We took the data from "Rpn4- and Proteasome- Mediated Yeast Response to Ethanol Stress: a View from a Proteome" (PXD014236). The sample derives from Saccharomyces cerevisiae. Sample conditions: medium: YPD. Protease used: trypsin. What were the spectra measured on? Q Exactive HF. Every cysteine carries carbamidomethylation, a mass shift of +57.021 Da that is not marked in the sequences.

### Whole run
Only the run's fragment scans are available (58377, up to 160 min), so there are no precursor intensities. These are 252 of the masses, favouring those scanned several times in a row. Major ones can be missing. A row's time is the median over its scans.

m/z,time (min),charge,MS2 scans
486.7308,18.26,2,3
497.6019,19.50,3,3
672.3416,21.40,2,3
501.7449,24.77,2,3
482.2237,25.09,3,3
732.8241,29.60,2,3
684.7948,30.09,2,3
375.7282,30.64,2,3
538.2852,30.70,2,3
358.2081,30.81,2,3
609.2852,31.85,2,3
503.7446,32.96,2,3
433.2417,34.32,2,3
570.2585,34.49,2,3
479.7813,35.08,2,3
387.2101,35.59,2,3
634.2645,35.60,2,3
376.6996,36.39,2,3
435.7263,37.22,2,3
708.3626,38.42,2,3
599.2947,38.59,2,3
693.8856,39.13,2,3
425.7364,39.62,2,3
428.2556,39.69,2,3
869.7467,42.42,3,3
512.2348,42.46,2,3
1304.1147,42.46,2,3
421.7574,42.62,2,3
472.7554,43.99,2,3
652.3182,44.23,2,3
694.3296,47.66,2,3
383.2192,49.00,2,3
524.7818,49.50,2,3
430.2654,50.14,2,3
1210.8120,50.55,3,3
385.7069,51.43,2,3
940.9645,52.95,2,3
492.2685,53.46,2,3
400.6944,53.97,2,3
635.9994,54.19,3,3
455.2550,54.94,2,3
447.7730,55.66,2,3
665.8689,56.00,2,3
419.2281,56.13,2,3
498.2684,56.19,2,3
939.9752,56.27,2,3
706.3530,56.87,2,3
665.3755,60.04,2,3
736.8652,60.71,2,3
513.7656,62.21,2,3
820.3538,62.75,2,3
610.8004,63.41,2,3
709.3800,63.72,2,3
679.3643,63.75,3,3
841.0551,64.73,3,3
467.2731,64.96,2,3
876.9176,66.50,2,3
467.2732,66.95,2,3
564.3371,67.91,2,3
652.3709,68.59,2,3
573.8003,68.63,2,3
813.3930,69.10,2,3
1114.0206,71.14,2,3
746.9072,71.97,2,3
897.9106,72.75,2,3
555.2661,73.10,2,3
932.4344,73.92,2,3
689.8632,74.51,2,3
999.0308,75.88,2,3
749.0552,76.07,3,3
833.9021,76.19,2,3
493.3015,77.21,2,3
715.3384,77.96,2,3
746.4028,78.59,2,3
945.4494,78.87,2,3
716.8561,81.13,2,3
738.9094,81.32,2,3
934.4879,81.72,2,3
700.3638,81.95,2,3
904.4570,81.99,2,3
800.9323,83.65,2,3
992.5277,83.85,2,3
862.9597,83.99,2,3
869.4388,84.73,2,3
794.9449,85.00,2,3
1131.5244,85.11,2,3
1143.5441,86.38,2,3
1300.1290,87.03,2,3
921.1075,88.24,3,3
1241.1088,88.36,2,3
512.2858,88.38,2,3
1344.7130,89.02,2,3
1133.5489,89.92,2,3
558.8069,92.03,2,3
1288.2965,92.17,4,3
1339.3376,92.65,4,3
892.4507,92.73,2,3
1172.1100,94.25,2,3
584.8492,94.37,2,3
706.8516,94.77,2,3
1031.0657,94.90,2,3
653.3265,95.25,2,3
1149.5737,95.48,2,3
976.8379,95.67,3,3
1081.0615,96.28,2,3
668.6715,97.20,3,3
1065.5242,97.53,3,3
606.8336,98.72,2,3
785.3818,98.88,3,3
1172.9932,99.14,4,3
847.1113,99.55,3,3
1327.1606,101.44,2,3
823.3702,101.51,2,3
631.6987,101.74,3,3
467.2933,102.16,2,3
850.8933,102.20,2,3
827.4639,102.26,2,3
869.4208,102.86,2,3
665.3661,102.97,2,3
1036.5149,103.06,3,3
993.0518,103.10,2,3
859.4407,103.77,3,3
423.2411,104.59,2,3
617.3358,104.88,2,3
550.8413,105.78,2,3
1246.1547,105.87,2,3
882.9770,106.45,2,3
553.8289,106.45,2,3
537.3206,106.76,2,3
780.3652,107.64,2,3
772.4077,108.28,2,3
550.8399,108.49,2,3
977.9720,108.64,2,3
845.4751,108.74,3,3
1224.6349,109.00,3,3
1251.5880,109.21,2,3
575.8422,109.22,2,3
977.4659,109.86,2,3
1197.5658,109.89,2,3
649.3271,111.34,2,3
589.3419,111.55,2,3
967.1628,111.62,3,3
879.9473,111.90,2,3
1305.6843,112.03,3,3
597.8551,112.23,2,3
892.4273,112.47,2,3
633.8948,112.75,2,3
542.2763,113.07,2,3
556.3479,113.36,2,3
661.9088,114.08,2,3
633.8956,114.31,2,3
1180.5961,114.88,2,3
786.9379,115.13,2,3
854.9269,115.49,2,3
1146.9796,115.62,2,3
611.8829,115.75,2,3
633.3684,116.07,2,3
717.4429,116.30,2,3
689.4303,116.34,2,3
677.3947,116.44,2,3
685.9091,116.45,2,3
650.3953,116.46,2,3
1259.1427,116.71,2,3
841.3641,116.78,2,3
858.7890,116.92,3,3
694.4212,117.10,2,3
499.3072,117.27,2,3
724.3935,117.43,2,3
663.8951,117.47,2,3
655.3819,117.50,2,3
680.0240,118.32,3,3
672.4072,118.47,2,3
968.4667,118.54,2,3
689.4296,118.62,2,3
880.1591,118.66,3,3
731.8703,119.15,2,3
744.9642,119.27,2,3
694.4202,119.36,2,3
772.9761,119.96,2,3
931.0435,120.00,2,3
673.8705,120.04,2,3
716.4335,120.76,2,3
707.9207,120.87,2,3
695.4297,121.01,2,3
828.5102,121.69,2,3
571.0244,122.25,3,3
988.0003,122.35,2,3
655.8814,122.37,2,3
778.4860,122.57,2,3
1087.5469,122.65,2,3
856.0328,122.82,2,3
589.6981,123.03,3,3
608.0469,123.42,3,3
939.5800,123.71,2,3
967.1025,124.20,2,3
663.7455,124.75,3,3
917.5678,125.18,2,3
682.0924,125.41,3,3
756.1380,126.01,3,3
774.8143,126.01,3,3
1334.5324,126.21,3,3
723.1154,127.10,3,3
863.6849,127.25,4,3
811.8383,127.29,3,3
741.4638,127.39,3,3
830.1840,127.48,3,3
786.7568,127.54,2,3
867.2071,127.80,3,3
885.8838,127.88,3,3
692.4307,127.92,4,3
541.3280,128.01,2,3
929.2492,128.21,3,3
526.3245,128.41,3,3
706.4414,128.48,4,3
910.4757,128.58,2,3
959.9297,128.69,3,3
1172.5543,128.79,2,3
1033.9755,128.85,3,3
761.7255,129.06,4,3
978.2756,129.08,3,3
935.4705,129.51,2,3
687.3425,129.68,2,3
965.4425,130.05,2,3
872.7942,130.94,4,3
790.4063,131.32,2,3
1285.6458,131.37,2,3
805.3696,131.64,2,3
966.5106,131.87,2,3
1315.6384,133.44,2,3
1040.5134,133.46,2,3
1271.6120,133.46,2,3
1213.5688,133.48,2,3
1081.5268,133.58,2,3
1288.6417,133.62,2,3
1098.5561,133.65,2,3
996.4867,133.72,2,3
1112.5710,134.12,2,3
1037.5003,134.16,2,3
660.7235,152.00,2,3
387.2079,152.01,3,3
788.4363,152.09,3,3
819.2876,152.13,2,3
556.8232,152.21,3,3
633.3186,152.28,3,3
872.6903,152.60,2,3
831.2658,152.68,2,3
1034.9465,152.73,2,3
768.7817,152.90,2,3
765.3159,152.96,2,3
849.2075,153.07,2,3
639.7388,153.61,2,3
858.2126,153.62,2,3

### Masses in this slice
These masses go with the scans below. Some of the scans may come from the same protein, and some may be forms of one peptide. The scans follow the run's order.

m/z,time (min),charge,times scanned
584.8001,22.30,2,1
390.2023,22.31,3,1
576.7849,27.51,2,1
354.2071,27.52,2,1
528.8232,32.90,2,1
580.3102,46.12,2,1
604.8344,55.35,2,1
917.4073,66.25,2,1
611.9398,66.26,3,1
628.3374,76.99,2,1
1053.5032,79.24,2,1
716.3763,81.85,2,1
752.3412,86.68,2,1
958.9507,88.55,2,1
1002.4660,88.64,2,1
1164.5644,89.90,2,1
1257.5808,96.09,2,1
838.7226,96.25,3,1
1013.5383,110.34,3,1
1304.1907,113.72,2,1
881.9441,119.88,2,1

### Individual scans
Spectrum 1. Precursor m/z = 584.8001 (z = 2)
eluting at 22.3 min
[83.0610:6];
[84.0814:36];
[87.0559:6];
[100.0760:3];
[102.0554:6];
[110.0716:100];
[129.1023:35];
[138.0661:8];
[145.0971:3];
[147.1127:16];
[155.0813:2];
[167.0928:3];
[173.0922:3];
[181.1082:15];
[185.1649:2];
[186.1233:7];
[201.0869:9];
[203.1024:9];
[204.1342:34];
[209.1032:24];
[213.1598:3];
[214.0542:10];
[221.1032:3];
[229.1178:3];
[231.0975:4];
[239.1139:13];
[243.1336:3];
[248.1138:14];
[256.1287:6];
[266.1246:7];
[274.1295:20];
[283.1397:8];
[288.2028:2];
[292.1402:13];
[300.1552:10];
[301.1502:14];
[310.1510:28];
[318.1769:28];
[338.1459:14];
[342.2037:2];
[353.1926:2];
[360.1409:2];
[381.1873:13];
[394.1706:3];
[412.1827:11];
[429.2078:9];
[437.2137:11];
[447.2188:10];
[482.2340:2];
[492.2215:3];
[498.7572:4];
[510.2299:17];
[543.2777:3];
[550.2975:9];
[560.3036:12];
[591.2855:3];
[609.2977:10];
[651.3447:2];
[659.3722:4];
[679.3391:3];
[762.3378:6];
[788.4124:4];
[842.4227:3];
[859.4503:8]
First choice: ATHAEVLENGK
Confidence in the match: 99%
Assignments:
84.0814 → immonium K-NH3
87.0559 → immonium N
102.0554 → immonium E
110.0716 → immonium H
129.1023 → y1-H2O
145.0971 → a2
147.1127 → y1
155.0813 → b2-H2O
173.0922 → b2
181.1082 → internal HA-CO
185.1649 → internal VL-CO
186.1233 → y2-H2O
201.0869 → internal AE
204.1342 → y2
209.1032 → internal HA
213.1598 → internal VL
221.1032 → internal TH-H2O
229.1178 → internal EV
239.1139 → internal TH
243.1336 → internal LE
292.1402 → b3-H2O
300.1552 → internal AEV
301.1502 → y3-NH3
310.1510 → b3
318.1769 → y3
338.1459 → internal HAE
342.2037 → internal EVL
353.1926 → a4
381.1873 → b4
429.2078 → y4-H2O
437.2137 → internal HAEV
447.2188 → y4
482.2340 → a5
492.2215 → b5-H2O
498.7572 → y9++
510.2299 → b5
543.2777 → y5-NH3
560.3036 → y5
591.2855 → b6-H2O
609.2977 → b6
659.3722 → y6
788.4124 → y7
842.4227 → y8-NH3
859.4503 → y8

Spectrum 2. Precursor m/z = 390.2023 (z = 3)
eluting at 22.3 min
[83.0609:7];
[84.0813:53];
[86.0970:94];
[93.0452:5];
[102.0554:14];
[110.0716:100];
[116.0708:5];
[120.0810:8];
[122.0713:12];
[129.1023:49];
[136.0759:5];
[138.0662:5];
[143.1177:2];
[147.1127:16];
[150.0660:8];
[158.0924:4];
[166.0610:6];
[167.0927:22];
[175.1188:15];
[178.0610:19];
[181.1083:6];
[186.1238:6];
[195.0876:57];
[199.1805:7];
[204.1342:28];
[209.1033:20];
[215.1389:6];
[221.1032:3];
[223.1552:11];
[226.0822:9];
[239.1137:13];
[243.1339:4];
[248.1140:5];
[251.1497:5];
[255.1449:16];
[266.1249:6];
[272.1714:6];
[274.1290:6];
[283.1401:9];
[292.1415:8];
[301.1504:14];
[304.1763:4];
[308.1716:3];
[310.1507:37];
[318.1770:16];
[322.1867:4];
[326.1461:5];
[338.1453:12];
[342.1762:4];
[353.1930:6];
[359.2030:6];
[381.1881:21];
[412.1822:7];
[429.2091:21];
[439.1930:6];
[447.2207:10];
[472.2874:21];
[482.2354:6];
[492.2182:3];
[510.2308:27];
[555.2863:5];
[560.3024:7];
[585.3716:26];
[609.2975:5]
Same neutral mass as scan 1, in a different charge state and at about the same time. Shared peaks include scan 1's b4, b5, b6, y1, y2, y3, y4 and y5.
First choice: ATHAEVLENGK
Confidence in the match: 99%
Assignments:
84.0813 → immonium K-NH3
86.0970 → immonium L/I
102.0554 → immonium E
110.0716 → immonium H
129.1023 → y1-H2O
147.1127 → y1
181.1083 → internal HA-CO
186.1238 → y2-H2O
204.1342 → y2
209.1033 → internal HA
215.1389 → internal LE-CO
221.1032 → internal TH-H2O
239.1137 → internal TH
243.1339 → internal LE
292.1415 → b3-H2O
301.1504 → y3-NH3
310.1507 → b3
318.1770 → y3
338.1453 → internal HAE
353.1930 → a4
381.1881 → b4
429.2091 → y4-H2O
439.1930 → internal THAE
447.2207 → y4
482.2354 → a5
492.2182 → b5-H2O
510.2308 → b5
560.3024 → y5
609.2975 → b6

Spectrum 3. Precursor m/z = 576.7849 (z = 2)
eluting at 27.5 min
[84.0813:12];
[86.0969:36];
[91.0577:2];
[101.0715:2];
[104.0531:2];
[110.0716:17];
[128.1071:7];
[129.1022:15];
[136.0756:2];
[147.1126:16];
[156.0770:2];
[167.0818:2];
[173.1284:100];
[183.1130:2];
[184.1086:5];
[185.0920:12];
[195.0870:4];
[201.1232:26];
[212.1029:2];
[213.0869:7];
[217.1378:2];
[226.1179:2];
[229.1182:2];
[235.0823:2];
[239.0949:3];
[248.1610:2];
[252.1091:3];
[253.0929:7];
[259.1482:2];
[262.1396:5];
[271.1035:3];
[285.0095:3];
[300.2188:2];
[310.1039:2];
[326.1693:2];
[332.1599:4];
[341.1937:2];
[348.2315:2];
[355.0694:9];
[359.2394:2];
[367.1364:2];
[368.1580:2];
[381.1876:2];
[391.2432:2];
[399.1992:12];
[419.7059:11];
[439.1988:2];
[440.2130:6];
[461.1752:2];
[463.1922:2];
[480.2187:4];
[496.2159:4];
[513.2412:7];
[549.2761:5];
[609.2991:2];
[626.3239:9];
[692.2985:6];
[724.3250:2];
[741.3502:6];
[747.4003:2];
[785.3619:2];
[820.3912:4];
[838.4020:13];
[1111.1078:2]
First choice: SLNPDLNHDK
Confidence in the match: 99%
Assignments:
84.0813 → immonium K-NH3
86.0969 → immonium L/I
110.0716 → immonium H
129.1022 → y1-H2O
147.1126 → y1
173.1284 → a2
183.1130 → b2-H2O
184.1086 → internal NP-CO
185.0920 → internal PD-CO
201.1232 → b2
212.1029 → internal NP
213.0869 → internal PD
229.1182 → internal DL
252.1091 → internal NH
253.0929 → internal HD
262.1396 → y2
326.1693 → internal PDL
367.1364 → internal NHD
381.1876 → y3-H2O
399.1992 → y3
419.7059 → y7++
440.2130 → internal LNPD
480.2187 → internal DLNH
496.2159 → y4-NH3
513.2412 → y4
609.2991 → y5-NH3
626.3239 → y5
692.2985 → internal PDLNHD
724.3250 → y6-NH3
741.3502 → y6
820.3912 → y7-H2O
838.4020 → y7

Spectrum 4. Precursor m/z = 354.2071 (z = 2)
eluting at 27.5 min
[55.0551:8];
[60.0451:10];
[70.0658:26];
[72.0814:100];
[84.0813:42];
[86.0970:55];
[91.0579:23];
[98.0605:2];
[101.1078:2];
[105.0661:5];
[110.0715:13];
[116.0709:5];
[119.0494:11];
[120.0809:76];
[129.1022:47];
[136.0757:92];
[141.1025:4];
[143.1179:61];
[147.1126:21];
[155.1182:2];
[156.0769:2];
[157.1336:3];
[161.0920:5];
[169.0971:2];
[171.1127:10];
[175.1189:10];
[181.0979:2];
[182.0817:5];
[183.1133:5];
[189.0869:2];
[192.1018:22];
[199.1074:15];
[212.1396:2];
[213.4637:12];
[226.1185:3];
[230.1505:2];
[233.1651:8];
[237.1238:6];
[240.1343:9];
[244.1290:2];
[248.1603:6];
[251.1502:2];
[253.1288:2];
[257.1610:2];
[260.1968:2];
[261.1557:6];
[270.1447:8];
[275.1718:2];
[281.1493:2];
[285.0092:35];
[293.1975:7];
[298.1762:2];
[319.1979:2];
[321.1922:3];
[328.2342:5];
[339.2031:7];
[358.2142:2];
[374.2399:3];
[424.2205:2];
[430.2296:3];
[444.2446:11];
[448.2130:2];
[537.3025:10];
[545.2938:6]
First choice: GLYGGLK
Confidence in the match: 35%
Assignments:
84.0813 → immonium K-NH3
86.0970 → immonium L/I
101.1078 → immonium K
129.1022 → y1-H2O
136.0757 → immonium Y
143.1179 → a2
147.1126 → y1
171.1127 → b2
260.1968 → y2
374.2399 → y4
537.3025 → y5

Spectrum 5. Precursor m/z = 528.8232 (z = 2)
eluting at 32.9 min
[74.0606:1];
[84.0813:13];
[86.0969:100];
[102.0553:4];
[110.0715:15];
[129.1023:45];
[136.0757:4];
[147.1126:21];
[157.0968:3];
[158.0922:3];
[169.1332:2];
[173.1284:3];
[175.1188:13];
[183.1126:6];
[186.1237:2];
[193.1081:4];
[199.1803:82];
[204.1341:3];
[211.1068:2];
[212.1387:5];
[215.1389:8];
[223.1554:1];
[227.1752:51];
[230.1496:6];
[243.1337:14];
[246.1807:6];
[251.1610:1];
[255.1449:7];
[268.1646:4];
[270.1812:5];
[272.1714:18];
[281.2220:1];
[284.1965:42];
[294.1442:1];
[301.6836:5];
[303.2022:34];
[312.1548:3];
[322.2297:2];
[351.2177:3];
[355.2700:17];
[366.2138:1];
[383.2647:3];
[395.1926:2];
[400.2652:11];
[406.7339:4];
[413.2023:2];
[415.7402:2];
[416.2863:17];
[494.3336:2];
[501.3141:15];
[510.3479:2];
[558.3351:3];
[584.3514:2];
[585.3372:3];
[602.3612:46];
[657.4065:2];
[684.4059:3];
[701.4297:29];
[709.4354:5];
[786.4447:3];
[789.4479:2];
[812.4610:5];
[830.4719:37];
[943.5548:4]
First choice: LLEVTTKPR
Confidence in the match: 99%
Assignments:
74.0606 → immonium T
84.0813 → immonium K-NH3
86.0969 → immonium L/I
102.0553 → immonium E
158.0922 → y1-NH3
175.1188 → y1
199.1803 → a2
212.1387 → internal TK-H2O
215.1389 → internal LE-CO
227.1752 → b2
230.1496 → internal TK
243.1337 → internal LE
251.1610 → y4++
255.1449 → y2-NH3
272.1714 → y2
301.6836 → y5++
351.2177 → y6++
400.2652 → y3
406.7339 → y7-H2O++
415.7402 → y7++
501.3141 → y4
584.3514 → y5-H2O
585.3372 → y5-NH3
602.3612 → y5
684.4059 → y6-NH3
701.4297 → y6
812.4610 → y7-H2O
830.4719 → y7
943.5548 → y8

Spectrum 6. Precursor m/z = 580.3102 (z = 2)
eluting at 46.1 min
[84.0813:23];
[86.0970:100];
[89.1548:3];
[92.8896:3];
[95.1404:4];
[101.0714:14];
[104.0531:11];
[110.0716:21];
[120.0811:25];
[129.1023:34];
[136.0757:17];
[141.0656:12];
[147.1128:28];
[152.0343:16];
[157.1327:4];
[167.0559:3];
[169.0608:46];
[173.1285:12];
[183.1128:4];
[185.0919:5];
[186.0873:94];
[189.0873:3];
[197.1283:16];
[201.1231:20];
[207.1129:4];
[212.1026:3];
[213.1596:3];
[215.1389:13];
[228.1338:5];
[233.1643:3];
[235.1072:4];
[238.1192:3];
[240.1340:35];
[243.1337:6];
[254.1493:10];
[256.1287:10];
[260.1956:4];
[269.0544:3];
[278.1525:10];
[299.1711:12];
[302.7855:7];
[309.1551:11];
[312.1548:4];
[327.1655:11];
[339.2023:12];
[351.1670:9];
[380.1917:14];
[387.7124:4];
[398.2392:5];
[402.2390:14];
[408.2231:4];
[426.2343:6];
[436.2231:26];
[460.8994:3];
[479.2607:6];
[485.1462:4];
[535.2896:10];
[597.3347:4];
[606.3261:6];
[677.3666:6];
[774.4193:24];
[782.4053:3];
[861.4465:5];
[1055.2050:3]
First choice: GQLSPAAVSAMK
Confidence in the match: 99%
Assignments:
84.0813 → immonium K-NH3
86.0970 → immonium L/I
101.0714 → immonium Q
104.0531 → immonium M
129.1023 → y1-H2O
147.1128 → y1
169.0608 → b2-NH3
173.1285 → internal LS-CO
183.1128 → internal LS-H2O
185.0919 → internal SP
186.0873 → b2
201.1231 → internal LS
238.1192 → internal SPA-H2O
240.1340 → internal PAA
256.1287 → internal SPA
278.1525 → y2
299.1711 → b3
327.1655 → internal SPAA
339.2023 → internal PAAV
387.7124 → y8++
426.2343 → internal QLSP
436.2231 → y4
479.2607 → y10-NH3++
535.2896 → y5
606.3261 → y6
677.3666 → y7
774.4193 → y8
861.4465 → y9

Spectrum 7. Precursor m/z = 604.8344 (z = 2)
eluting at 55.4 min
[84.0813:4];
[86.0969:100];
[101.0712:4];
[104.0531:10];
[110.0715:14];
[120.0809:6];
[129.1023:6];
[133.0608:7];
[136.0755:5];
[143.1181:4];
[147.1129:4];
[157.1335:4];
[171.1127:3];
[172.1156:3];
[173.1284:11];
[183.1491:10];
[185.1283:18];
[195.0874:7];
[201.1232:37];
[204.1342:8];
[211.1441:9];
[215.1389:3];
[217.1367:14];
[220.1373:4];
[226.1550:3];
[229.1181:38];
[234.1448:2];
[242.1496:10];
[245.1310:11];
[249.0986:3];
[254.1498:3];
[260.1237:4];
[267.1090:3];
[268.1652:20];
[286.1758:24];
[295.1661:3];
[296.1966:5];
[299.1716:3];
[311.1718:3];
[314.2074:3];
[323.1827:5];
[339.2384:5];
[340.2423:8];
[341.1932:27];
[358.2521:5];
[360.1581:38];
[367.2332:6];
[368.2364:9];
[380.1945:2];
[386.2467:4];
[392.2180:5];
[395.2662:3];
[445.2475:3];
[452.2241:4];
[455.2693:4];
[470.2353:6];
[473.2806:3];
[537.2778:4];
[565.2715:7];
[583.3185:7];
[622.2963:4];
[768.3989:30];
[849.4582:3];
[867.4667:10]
First choice: LDLVGQLEHGK
Confidence in the match: 99%
Assignments:
84.0813 → immonium K-NH3
86.0969 → immonium L/I
101.0712 → immonium Q
110.0715 → immonium H
129.1023 → y1-H2O
147.1129 → y1
195.0874 → internal HG
201.1232 → a2
204.1342 → y2
229.1181 → b2
242.1496 → internal QL
249.0986 → internal EH-H2O
267.1090 → internal EH
299.1716 → internal GQL
314.2074 → a3
323.1827 → y3-H2O
341.1932 → y3
380.1945 → internal LEH
452.2241 → y4-H2O
470.2353 → y4
583.3185 → y5
768.3989 → y7
849.4582 → y8-H2O
867.4667 → y8

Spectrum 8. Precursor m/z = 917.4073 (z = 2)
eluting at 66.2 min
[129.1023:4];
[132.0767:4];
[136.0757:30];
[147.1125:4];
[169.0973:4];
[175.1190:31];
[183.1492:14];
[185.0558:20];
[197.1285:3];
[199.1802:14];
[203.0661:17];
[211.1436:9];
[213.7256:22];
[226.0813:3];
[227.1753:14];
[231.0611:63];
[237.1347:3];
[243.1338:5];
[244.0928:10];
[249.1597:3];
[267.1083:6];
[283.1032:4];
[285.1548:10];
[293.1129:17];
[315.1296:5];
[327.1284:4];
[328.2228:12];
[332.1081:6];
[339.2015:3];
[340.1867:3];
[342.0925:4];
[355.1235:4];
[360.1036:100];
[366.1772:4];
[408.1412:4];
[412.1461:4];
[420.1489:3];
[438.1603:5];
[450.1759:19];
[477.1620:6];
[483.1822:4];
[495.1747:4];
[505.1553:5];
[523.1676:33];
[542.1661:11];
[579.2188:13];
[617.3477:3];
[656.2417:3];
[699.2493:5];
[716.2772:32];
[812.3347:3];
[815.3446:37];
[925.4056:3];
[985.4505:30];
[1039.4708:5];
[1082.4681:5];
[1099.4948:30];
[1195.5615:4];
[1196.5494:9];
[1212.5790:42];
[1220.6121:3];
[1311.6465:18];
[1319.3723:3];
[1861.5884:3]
First choice: DDEYVLNGIVHECDR
Confidence in the match: 99%
Assignments:
136.0757 → immonium Y
175.1190 → y1
203.0661 → a2
231.0611 → b2
237.1347 → internal VH
267.1083 → internal HE
285.1548 → internal LNG
293.1129 → internal EY
332.1081 → a3
342.0925 → b3-H2O
360.1036 → b3
366.1772 → internal VHE
408.1412 → internal DEY
450.1759 → y3
495.1747 → a4
505.1553 → b4-H2O
523.1676 → b4
542.1661 → internal HECD
579.2188 → y4
699.2493 → y5-NH3
716.2772 → y5
815.3446 → y6
985.4505 → y8
1082.4681 → y9-NH3
1099.4948 → y9
1195.5615 → y10-NH3
1212.5790 → y10
1311.6465 → y11

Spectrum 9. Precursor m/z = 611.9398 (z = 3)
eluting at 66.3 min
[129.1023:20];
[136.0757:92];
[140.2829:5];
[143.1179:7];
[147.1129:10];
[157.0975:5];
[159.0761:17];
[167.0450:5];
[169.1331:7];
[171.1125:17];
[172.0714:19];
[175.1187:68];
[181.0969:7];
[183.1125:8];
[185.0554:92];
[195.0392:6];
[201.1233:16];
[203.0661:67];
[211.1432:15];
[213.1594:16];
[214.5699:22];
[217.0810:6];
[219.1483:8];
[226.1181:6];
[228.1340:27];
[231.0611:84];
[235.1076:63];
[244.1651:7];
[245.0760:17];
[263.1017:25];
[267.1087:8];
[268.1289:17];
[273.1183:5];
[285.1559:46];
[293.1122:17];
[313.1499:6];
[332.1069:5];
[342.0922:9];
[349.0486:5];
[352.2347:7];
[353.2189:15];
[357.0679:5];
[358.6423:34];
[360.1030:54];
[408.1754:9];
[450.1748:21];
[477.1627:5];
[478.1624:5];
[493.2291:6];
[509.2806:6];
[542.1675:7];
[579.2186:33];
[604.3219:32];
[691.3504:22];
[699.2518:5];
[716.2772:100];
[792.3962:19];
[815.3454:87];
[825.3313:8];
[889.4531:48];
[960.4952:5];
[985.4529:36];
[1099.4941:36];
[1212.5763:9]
The same neutral mass as scan 8, at another charge and at about the same time. The peaks in common include scan 8's y1, y3, y4, y5, y6, y8, y9 and y10.
First choice: DDEYVLNGIVHECDR
Confidence in the match: 99%
Assignments:
136.0757 → immonium Y
143.1179 → internal GI-CO
171.1125 → internal GI
172.0714 → internal NG
175.1187 → y1
203.0661 → a2
213.1594 → internal VL
217.0810 → y3-NH3++
228.1340 → internal LN
231.0611 → b2
245.0760 → internal DE
267.1087 → internal HE
273.1183 → y2-NH3
285.1559 → internal LNG
293.1122 → internal EY
332.1069 → a3
342.0922 → b3-H2O
358.6423 → y5++
360.1030 → b3
408.1754 → y6++
450.1748 → y3
493.2291 → y8++
542.1675 → internal HECD
579.2186 → y4
699.2518 → y5-NH3
716.2772 → y5
815.3454 → y6
985.4529 → y8
1099.4941 → y9
1212.5763 → y10

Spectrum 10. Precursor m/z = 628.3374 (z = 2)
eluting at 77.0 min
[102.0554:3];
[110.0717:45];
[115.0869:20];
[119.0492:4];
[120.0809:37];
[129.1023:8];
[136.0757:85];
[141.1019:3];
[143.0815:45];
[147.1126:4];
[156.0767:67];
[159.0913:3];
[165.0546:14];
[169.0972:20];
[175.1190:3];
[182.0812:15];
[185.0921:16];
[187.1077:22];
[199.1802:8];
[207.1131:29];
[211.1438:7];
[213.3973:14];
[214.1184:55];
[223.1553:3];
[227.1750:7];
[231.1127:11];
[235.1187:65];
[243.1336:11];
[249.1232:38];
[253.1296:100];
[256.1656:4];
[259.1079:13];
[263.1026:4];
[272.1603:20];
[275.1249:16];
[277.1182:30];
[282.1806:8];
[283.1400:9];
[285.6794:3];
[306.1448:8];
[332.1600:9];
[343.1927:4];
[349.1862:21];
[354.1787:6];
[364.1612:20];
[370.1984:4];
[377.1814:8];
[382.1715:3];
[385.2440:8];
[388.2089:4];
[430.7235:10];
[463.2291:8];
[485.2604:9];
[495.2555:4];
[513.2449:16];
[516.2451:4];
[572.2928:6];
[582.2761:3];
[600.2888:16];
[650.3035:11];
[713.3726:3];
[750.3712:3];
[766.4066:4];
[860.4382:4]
First choice: AAAYISAILEPH
Confidence in the match: 99%
Assignments:
102.0554 → immonium E
110.0717 → immonium H
115.0869 → a2
136.0757 → immonium Y
143.0815 → b2
156.0767 → y1
199.1802 → internal IL-CO
214.1184 → b3
227.1750 → internal IL
235.1187 → y2-H2O
243.1336 → internal LE
253.1296 → y2
272.1603 → internal ISA
306.1448 → internal AAY
349.1862 → a4
364.1612 → y3-H2O
377.1814 → b4
382.1715 → y3
385.2440 → internal ISAI
495.2555 → y4
766.4066 → y7

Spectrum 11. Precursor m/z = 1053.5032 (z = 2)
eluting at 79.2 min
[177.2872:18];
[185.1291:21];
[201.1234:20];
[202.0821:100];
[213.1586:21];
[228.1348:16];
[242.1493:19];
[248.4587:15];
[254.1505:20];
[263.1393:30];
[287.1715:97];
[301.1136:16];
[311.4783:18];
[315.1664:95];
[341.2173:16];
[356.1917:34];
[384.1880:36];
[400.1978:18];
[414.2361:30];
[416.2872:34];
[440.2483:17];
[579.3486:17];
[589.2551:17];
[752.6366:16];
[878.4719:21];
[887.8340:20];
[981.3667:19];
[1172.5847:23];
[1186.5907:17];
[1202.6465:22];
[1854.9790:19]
First choice: SGGLVYEYTEEANNYGLVK
Confidence in the match: 90%
Assignments:
202.0821 → b3
228.1348 → internal GGL
287.1715 → a4
315.1664 → b4
414.2361 → b5
416.2872 → y4
579.3486 → y5
878.4719 → y8

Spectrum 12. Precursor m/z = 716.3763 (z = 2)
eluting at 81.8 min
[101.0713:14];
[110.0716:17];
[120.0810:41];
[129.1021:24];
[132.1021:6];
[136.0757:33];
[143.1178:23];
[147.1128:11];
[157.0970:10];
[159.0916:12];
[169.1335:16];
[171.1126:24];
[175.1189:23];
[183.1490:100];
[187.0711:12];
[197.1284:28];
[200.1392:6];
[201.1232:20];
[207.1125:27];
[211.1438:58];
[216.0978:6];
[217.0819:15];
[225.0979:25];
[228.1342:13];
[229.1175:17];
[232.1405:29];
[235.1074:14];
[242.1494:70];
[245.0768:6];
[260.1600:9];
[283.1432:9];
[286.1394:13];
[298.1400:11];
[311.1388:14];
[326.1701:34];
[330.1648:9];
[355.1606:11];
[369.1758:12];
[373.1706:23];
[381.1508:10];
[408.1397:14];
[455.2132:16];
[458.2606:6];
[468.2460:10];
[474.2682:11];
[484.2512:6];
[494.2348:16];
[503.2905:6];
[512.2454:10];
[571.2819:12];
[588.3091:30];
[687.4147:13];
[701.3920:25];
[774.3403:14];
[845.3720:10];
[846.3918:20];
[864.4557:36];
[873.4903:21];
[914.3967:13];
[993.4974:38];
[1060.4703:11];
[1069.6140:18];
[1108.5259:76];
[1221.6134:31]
First choice: LPIDEYINLEGR
Confidence in the match: 99%
Assignments:
136.0757 → immonium Y
175.1189 → y1
183.1490 → a2
211.1438 → b2
232.1405 → y2
326.1701 → internal PID
408.1397 → internal DEY
455.2132 → internal PIDE
474.2682 → y4
571.2819 → y5-NH3
588.3091 → y5
701.3920 → y6
864.4557 → y7
993.4974 → y8
1108.5259 → y9
1221.6134 → y10

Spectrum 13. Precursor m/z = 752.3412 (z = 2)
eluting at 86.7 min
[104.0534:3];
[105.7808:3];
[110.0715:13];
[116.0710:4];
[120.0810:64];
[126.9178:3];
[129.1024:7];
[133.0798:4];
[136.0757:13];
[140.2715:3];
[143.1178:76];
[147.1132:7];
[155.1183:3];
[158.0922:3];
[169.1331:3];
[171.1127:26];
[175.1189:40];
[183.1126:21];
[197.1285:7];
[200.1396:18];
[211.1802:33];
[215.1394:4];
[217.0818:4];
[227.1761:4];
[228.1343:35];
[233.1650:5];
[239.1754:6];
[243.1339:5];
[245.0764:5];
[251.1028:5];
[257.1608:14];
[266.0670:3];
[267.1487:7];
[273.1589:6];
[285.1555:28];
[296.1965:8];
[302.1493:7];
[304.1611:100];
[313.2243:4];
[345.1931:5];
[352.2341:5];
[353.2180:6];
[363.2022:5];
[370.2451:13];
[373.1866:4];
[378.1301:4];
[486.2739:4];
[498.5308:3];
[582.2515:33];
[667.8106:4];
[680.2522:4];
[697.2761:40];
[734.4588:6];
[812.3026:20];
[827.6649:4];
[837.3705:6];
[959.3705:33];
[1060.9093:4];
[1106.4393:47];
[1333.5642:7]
First choice: GIGGIFFDDYDER
Confidence in the match: 99%
Assignments:
120.0810 → immonium F
136.0757 → immonium Y
143.1178 → a2
158.0922 → y1-NH3
171.1127 → b2
175.1189 → y1
200.1396 → a3
217.0818 → internal DE-CO
228.1343 → b3
245.0764 → internal DE
257.1608 → a4
285.1555 → b4
304.1611 → y2
378.1301 → internal FDD
582.2515 → y4
680.2522 → y5-NH3
697.2761 → y5
812.3026 → y6
959.3705 → y7
1106.4393 → y8
1333.5642 → y11

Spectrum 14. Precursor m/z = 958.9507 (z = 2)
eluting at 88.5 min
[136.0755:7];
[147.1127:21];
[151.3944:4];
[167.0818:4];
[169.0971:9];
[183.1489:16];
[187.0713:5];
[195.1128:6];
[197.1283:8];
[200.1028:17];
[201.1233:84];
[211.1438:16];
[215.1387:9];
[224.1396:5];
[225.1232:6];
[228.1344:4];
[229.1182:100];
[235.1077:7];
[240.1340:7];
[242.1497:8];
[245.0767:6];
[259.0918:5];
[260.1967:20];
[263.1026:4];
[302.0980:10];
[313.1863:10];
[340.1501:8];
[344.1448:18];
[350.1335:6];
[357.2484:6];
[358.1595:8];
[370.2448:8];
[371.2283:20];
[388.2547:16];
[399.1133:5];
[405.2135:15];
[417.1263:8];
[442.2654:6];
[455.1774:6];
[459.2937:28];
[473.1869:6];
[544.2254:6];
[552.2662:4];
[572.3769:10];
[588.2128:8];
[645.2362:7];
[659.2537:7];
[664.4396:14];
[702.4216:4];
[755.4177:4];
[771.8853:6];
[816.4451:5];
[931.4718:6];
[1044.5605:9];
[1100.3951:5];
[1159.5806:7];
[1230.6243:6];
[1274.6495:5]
First choice: VELDDDADLDDELAQLK
Confidence in the match: 99%
Assignments:
147.1127 → y1
187.0713 → internal DA
200.1028 → internal AQ
201.1233 → a2
229.1182 → b2
242.1497 → internal QL
245.0767 → internal DE
260.1967 → y2
302.0980 → internal DDA
313.1863 → internal LAQ
340.1501 → internal ELD-H2O
344.1448 → internal LDD
358.1595 → internal ELD
370.2448 → y3-H2O
371.2283 → y3-NH3
388.2547 → y3
417.1263 → internal DDDA
442.2654 → y4-NH3
459.2937 → y4
473.1869 → internal ELDD
572.3769 → y5
816.4451 → y7
931.4718 → y8
1044.5605 → y9
1159.5806 → y10
1230.6243 → y11

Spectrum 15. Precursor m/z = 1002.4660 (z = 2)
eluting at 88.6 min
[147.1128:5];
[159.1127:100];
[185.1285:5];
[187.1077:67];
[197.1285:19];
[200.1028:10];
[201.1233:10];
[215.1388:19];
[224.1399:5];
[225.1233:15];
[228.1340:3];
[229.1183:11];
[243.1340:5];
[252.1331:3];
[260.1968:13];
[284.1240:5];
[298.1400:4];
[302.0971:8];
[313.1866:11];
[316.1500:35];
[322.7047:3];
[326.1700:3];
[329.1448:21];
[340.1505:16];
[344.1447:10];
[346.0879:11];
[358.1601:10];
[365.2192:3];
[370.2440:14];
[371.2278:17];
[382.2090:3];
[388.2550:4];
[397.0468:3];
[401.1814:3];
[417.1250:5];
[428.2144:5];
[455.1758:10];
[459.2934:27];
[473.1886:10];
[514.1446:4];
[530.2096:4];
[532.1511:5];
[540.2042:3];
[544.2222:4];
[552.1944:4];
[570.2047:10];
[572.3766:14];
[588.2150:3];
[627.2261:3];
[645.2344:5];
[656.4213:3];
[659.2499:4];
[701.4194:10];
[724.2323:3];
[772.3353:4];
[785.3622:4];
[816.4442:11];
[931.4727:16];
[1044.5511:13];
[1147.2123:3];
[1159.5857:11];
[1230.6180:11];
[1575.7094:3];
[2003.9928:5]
Compared with scan 14, this peptide measures about 87.03 Da heavier. Recurring here: scan 14's y3, y4, y5, y7, y8, y9, y10 and y11. Moved by the same mass: that scan's b2 to 316.1500 (b3 here).
First choice: SVELDDDADLDDELAQLK
Confidence in the match: 99%
Assignments:
147.1128 → y1
159.1127 → a2
185.1285 → internal LA
187.1077 → b2
200.1028 → internal AQ
201.1233 → internal VE-CO
215.1388 → internal EL-CO
225.1233 → internal EL-H2O
229.1183 → internal VE
243.1340 → internal EL
260.1968 → y2
298.1400 → b3-H2O
302.0971 → internal DDA
313.1866 → internal LAQ
316.1500 → b3
340.1505 → internal ELD-H2O
344.1447 → internal LDD
346.0879 → internal DDD
358.1601 → internal ELD
370.2440 → y3-H2O
371.2278 → y3-NH3
388.2550 → y3
417.1250 → internal DDDA
459.2934 → y4
473.1886 → internal ELDD
572.3766 → y5
701.4194 → y6
816.4442 → y7
931.4727 → y8
1044.5511 → y9
1159.5857 → y10
1230.6180 → y11
1575.7094 → y14

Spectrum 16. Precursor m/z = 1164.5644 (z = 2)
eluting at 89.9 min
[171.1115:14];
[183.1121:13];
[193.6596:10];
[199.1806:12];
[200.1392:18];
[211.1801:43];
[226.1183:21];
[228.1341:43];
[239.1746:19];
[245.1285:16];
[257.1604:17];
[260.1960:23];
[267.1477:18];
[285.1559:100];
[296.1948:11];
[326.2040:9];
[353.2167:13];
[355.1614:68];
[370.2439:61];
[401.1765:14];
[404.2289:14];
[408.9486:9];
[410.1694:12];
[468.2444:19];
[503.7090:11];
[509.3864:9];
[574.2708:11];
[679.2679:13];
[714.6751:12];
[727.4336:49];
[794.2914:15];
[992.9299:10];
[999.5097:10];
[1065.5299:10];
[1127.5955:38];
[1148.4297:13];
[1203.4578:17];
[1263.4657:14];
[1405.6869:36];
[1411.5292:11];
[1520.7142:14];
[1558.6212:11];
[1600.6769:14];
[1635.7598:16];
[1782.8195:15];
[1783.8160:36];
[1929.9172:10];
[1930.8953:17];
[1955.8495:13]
First choice: GIGGIFFDDYDERDPQEILK with an M+1 precursor
Confidence in the match: 99%
Assignments:
171.1115 → b2
200.1392 → a3
228.1341 → b3
257.1604 → a4
260.1960 → y2
267.1477 → b4-H2O
285.1559 → b4
355.1614 → internal PQE
401.1765 → internal DER
410.1694 → internal FFD
468.2444 → internal PQEI
727.4336 → y6
1127.5955 → y9
1405.6869 → y11
1520.7142 → y12
1600.6769 → b14
1635.7598 → y13
1782.8195 → y14
1783.8160 → y14 13C
1929.9172 → y15

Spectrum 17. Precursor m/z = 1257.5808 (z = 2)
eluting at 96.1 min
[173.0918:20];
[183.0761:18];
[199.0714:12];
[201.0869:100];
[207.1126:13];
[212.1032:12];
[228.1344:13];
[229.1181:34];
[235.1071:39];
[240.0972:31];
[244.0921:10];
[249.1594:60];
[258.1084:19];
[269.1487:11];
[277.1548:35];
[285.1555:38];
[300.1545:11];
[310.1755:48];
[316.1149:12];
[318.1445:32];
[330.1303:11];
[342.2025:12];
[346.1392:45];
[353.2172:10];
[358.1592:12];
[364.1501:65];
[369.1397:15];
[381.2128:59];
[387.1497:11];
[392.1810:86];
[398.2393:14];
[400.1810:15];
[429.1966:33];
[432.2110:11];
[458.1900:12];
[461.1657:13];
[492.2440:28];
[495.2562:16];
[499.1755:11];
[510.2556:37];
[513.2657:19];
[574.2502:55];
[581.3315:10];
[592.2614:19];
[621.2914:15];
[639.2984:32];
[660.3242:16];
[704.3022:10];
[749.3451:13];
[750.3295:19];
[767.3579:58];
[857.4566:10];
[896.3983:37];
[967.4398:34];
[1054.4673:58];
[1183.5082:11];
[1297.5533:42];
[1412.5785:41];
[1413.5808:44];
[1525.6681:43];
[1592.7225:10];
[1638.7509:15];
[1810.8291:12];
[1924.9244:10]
First choice: EAYIDLGNLLDNESAEQEEAYK
Confidence in the match: 99%
Assignments:
173.0918 → a2
183.0761 → b2-H2O
201.0869 → b2
207.1126 → internal AY-CO
228.1344 → internal NL
229.1181 → internal ID
235.1071 → internal AY
240.0972 → internal EQ-H2O
244.0921 → internal NE
249.1594 → internal YI-CO
258.1084 → internal EQ
277.1548 → internal YI
285.1555 → internal LGN
310.1755 → y2
330.1303 → internal EEA
342.2025 → internal IDL
346.1392 → b3-H2O
364.1501 → b3
369.1397 → internal EQE-H2O
381.2128 → y3
387.1497 → internal EQE
392.1810 → internal YID
398.2393 → internal LGNL
400.1810 → internal DLGN
458.1900 → internal AEQE
492.2440 → y4-H2O
510.2556 → y4
574.2502 → b5-H2O
592.2614 → b5
621.2914 → y5-H2O
639.2984 → y5
749.3451 → y6-H2O
750.3295 → y6-NH3
767.3579 → y6
896.3983 → y7
967.4398 → y8
1054.4673 → y9
1183.5082 → y10
1297.5533 → y11
1412.5785 → y12
1413.5808 → y12 13C
1525.6681 → y13
1638.7509 → y14

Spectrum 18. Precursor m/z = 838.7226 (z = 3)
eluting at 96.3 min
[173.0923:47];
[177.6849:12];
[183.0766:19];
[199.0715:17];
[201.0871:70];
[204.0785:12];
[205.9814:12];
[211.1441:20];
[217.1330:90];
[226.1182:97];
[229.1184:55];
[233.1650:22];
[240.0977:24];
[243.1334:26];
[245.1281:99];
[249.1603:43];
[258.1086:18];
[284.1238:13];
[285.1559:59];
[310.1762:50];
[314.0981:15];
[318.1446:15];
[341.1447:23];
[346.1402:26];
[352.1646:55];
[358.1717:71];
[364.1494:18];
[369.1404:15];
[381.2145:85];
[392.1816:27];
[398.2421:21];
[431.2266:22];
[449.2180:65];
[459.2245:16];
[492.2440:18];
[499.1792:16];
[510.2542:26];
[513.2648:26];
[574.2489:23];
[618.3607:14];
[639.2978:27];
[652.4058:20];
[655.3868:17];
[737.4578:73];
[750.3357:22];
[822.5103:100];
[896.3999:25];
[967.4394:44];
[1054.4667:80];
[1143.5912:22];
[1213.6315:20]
The same neutral mass as scan 17, at another charge and at about the same time. Recurring here: scan 17's b3, y2, y3, y4, y5, y7, y8 and y9.
First choice: EAYIDLGNLLDNESAEQEEAYK
Confidence in the match: 90%
Assignments:
173.0923 → a2
183.0766 → b2-H2O
201.0871 → b2
285.1559 → internal LGN
310.1762 → y2
346.1402 → b3-H2O
364.1494 → b3
381.2145 → y3
392.1816 → internal YID
398.2421 → internal LGNL
459.2245 → b4-H2O
492.2440 → y4-H2O
510.2542 → y4
574.2489 → b5-H2O
639.2978 → y5
750.3357 → y6-NH3
896.3999 → y7
967.4394 → y8
1054.4667 → y9

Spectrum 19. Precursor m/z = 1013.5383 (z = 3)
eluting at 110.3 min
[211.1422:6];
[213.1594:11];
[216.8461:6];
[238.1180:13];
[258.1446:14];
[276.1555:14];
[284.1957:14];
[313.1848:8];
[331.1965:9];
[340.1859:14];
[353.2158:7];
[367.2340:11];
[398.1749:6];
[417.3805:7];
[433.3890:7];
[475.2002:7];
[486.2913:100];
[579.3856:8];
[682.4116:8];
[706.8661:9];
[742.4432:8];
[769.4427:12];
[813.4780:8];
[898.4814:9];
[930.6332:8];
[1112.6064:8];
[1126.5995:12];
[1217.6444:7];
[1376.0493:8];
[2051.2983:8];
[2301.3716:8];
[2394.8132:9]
First choice: VLALSLITNTCVVDSPASALDESPVPLEK
Confidence in the match: 90%
Assignments:
211.1422 → internal PL
213.1594 → b2
258.1446 → y2-H2O
276.1555 → y2
284.1957 → b3
340.1859 → internal PLE
486.2913 → y4
579.3856 → b6-H2O
682.4116 → y6
769.4427 → y7
898.4814 → y8
1126.5995 → y10

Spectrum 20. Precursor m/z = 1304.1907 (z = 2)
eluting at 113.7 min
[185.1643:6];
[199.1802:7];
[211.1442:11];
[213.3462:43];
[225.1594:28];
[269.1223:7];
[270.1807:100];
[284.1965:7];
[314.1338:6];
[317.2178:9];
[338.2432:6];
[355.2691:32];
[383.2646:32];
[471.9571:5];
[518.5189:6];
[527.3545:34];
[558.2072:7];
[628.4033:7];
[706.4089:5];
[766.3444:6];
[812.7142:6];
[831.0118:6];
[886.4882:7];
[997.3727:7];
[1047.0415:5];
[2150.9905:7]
First choice: GVIILPDTEDDINNIVEETPLLGK
Confidence in the match: 90%
Assignments:
211.1442 → internal LP
270.1807 → b3
284.1965 → internal LLG
314.1338 → internal PDT
317.2178 → y3
355.2691 → a4
383.2646 → b4
527.3545 → y5
558.2072 → internal PDTED
628.4033 → y6
886.4882 → y8

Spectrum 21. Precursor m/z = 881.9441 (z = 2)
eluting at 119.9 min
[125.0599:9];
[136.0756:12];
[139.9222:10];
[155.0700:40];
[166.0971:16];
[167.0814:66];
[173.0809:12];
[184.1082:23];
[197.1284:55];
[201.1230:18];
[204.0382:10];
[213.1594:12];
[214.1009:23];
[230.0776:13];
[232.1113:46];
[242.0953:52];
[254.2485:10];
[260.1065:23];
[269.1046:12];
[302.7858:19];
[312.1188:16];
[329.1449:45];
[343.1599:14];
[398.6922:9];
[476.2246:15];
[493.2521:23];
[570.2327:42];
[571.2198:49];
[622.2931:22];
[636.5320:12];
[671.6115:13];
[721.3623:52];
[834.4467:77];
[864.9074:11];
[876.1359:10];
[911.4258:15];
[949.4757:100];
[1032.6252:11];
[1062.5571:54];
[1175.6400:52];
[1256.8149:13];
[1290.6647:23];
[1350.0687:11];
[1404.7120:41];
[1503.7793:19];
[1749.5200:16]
First choice: QMVNDLLDIVENFGR
Confidence in the match: 99%
Assignments:
213.1594 → internal IV
230.0776 → internal ND
232.1113 → a2
242.0953 → b2-H2O
260.1065 → b2
329.1449 → internal VND
343.1599 → internal NDL
476.2246 → y4-NH3
493.2521 → y4
570.2327 → b5-H2O
571.2198 → b5-NH3
622.2931 → y5
721.3623 → y6
834.4467 → y7
911.4258 → b8-H2O
949.4757 → y8
1062.5571 → y9
1175.6400 → y10
1290.6647 → y11
1404.7120 → y12
1503.7793 → y13

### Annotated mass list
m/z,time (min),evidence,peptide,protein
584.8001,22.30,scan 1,ATHAEVLENGK,PNP1
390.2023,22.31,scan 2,ATHAEVLENGK,PNP1
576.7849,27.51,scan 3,SLNPDLNHDK,GAS3
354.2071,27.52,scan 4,GLYGGLK (only a guess),"GAS3, if the peptide is right"
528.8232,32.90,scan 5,LLEVTTKPR,HEM13
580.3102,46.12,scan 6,GQLSPAAVSAMK,HEM13
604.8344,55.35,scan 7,LDLVGQLEHGK,ETT1
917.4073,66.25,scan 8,DDEYVLNGIVHECDR,ETT1
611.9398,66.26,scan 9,DDEYVLNGIVHECDR,ETT1
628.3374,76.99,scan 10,AAAYISAILEPH,PNP1
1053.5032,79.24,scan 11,SGGLVYEYTEEANNYGLVK,GAS3
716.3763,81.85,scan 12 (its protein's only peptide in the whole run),LPIDEYINLEGR,TRM10 (rests on one peptide)
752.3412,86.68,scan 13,GIGGIFFDDYDER,HEM13
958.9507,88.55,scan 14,VELDDDADLDDELAQLK,ETT1
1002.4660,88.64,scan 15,SVELDDDADLDDELAQLK,ETT1
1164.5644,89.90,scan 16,GIGGIFFDDYDERDPQEILK with an M+1 precursor,HEM13
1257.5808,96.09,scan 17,EAYIDLGNLLDNESAEQEEAYK,ETT1
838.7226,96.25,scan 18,EAYIDLGNLLDNESAEQEEAYK,ETT1
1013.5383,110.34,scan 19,VLALSLITNTCVVDSPASALDESPVPLEK,PNP1
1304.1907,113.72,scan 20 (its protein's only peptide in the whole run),GVIILPDTEDDINNIVEETPLLGK,OSH3 (rests on one peptide)
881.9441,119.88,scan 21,QMVNDLLDIVENFGR,ETT1

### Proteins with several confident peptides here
- Scans 1, 2, 10 and 19: 3 peptides of Purine nucleoside phosphorylase (PNP1, Q05788). These scans cover residues 17-28, 253-281 and 284-294 of its 311 residues.
- Scans 3 and 11: 2 peptides of Probable 1,3-beta-glucanosyltransferase GAS3 (GAS3, Q03655). These scans cover residues 97-106 and 310-328 of its 524 residues. Scan 4 may belong here too.
- Scans 5, 6, 13 and 16: 4 peptides of Oxygen-dependent coproporphyrinogen-III oxidase (HEM13, P11353). These scans cover residues 76-87, 207-226 and 316-324 of its 328 residues.
- Scans 7, 8, 9, 14, 15, 17, 18 and 21: 6 peptides of Enhancer of translation termination 1 (ETT1, Q08421). These scans cover residues 41-58, 70-84, 186-196, 214-228 and 364-385 of its 412 residues.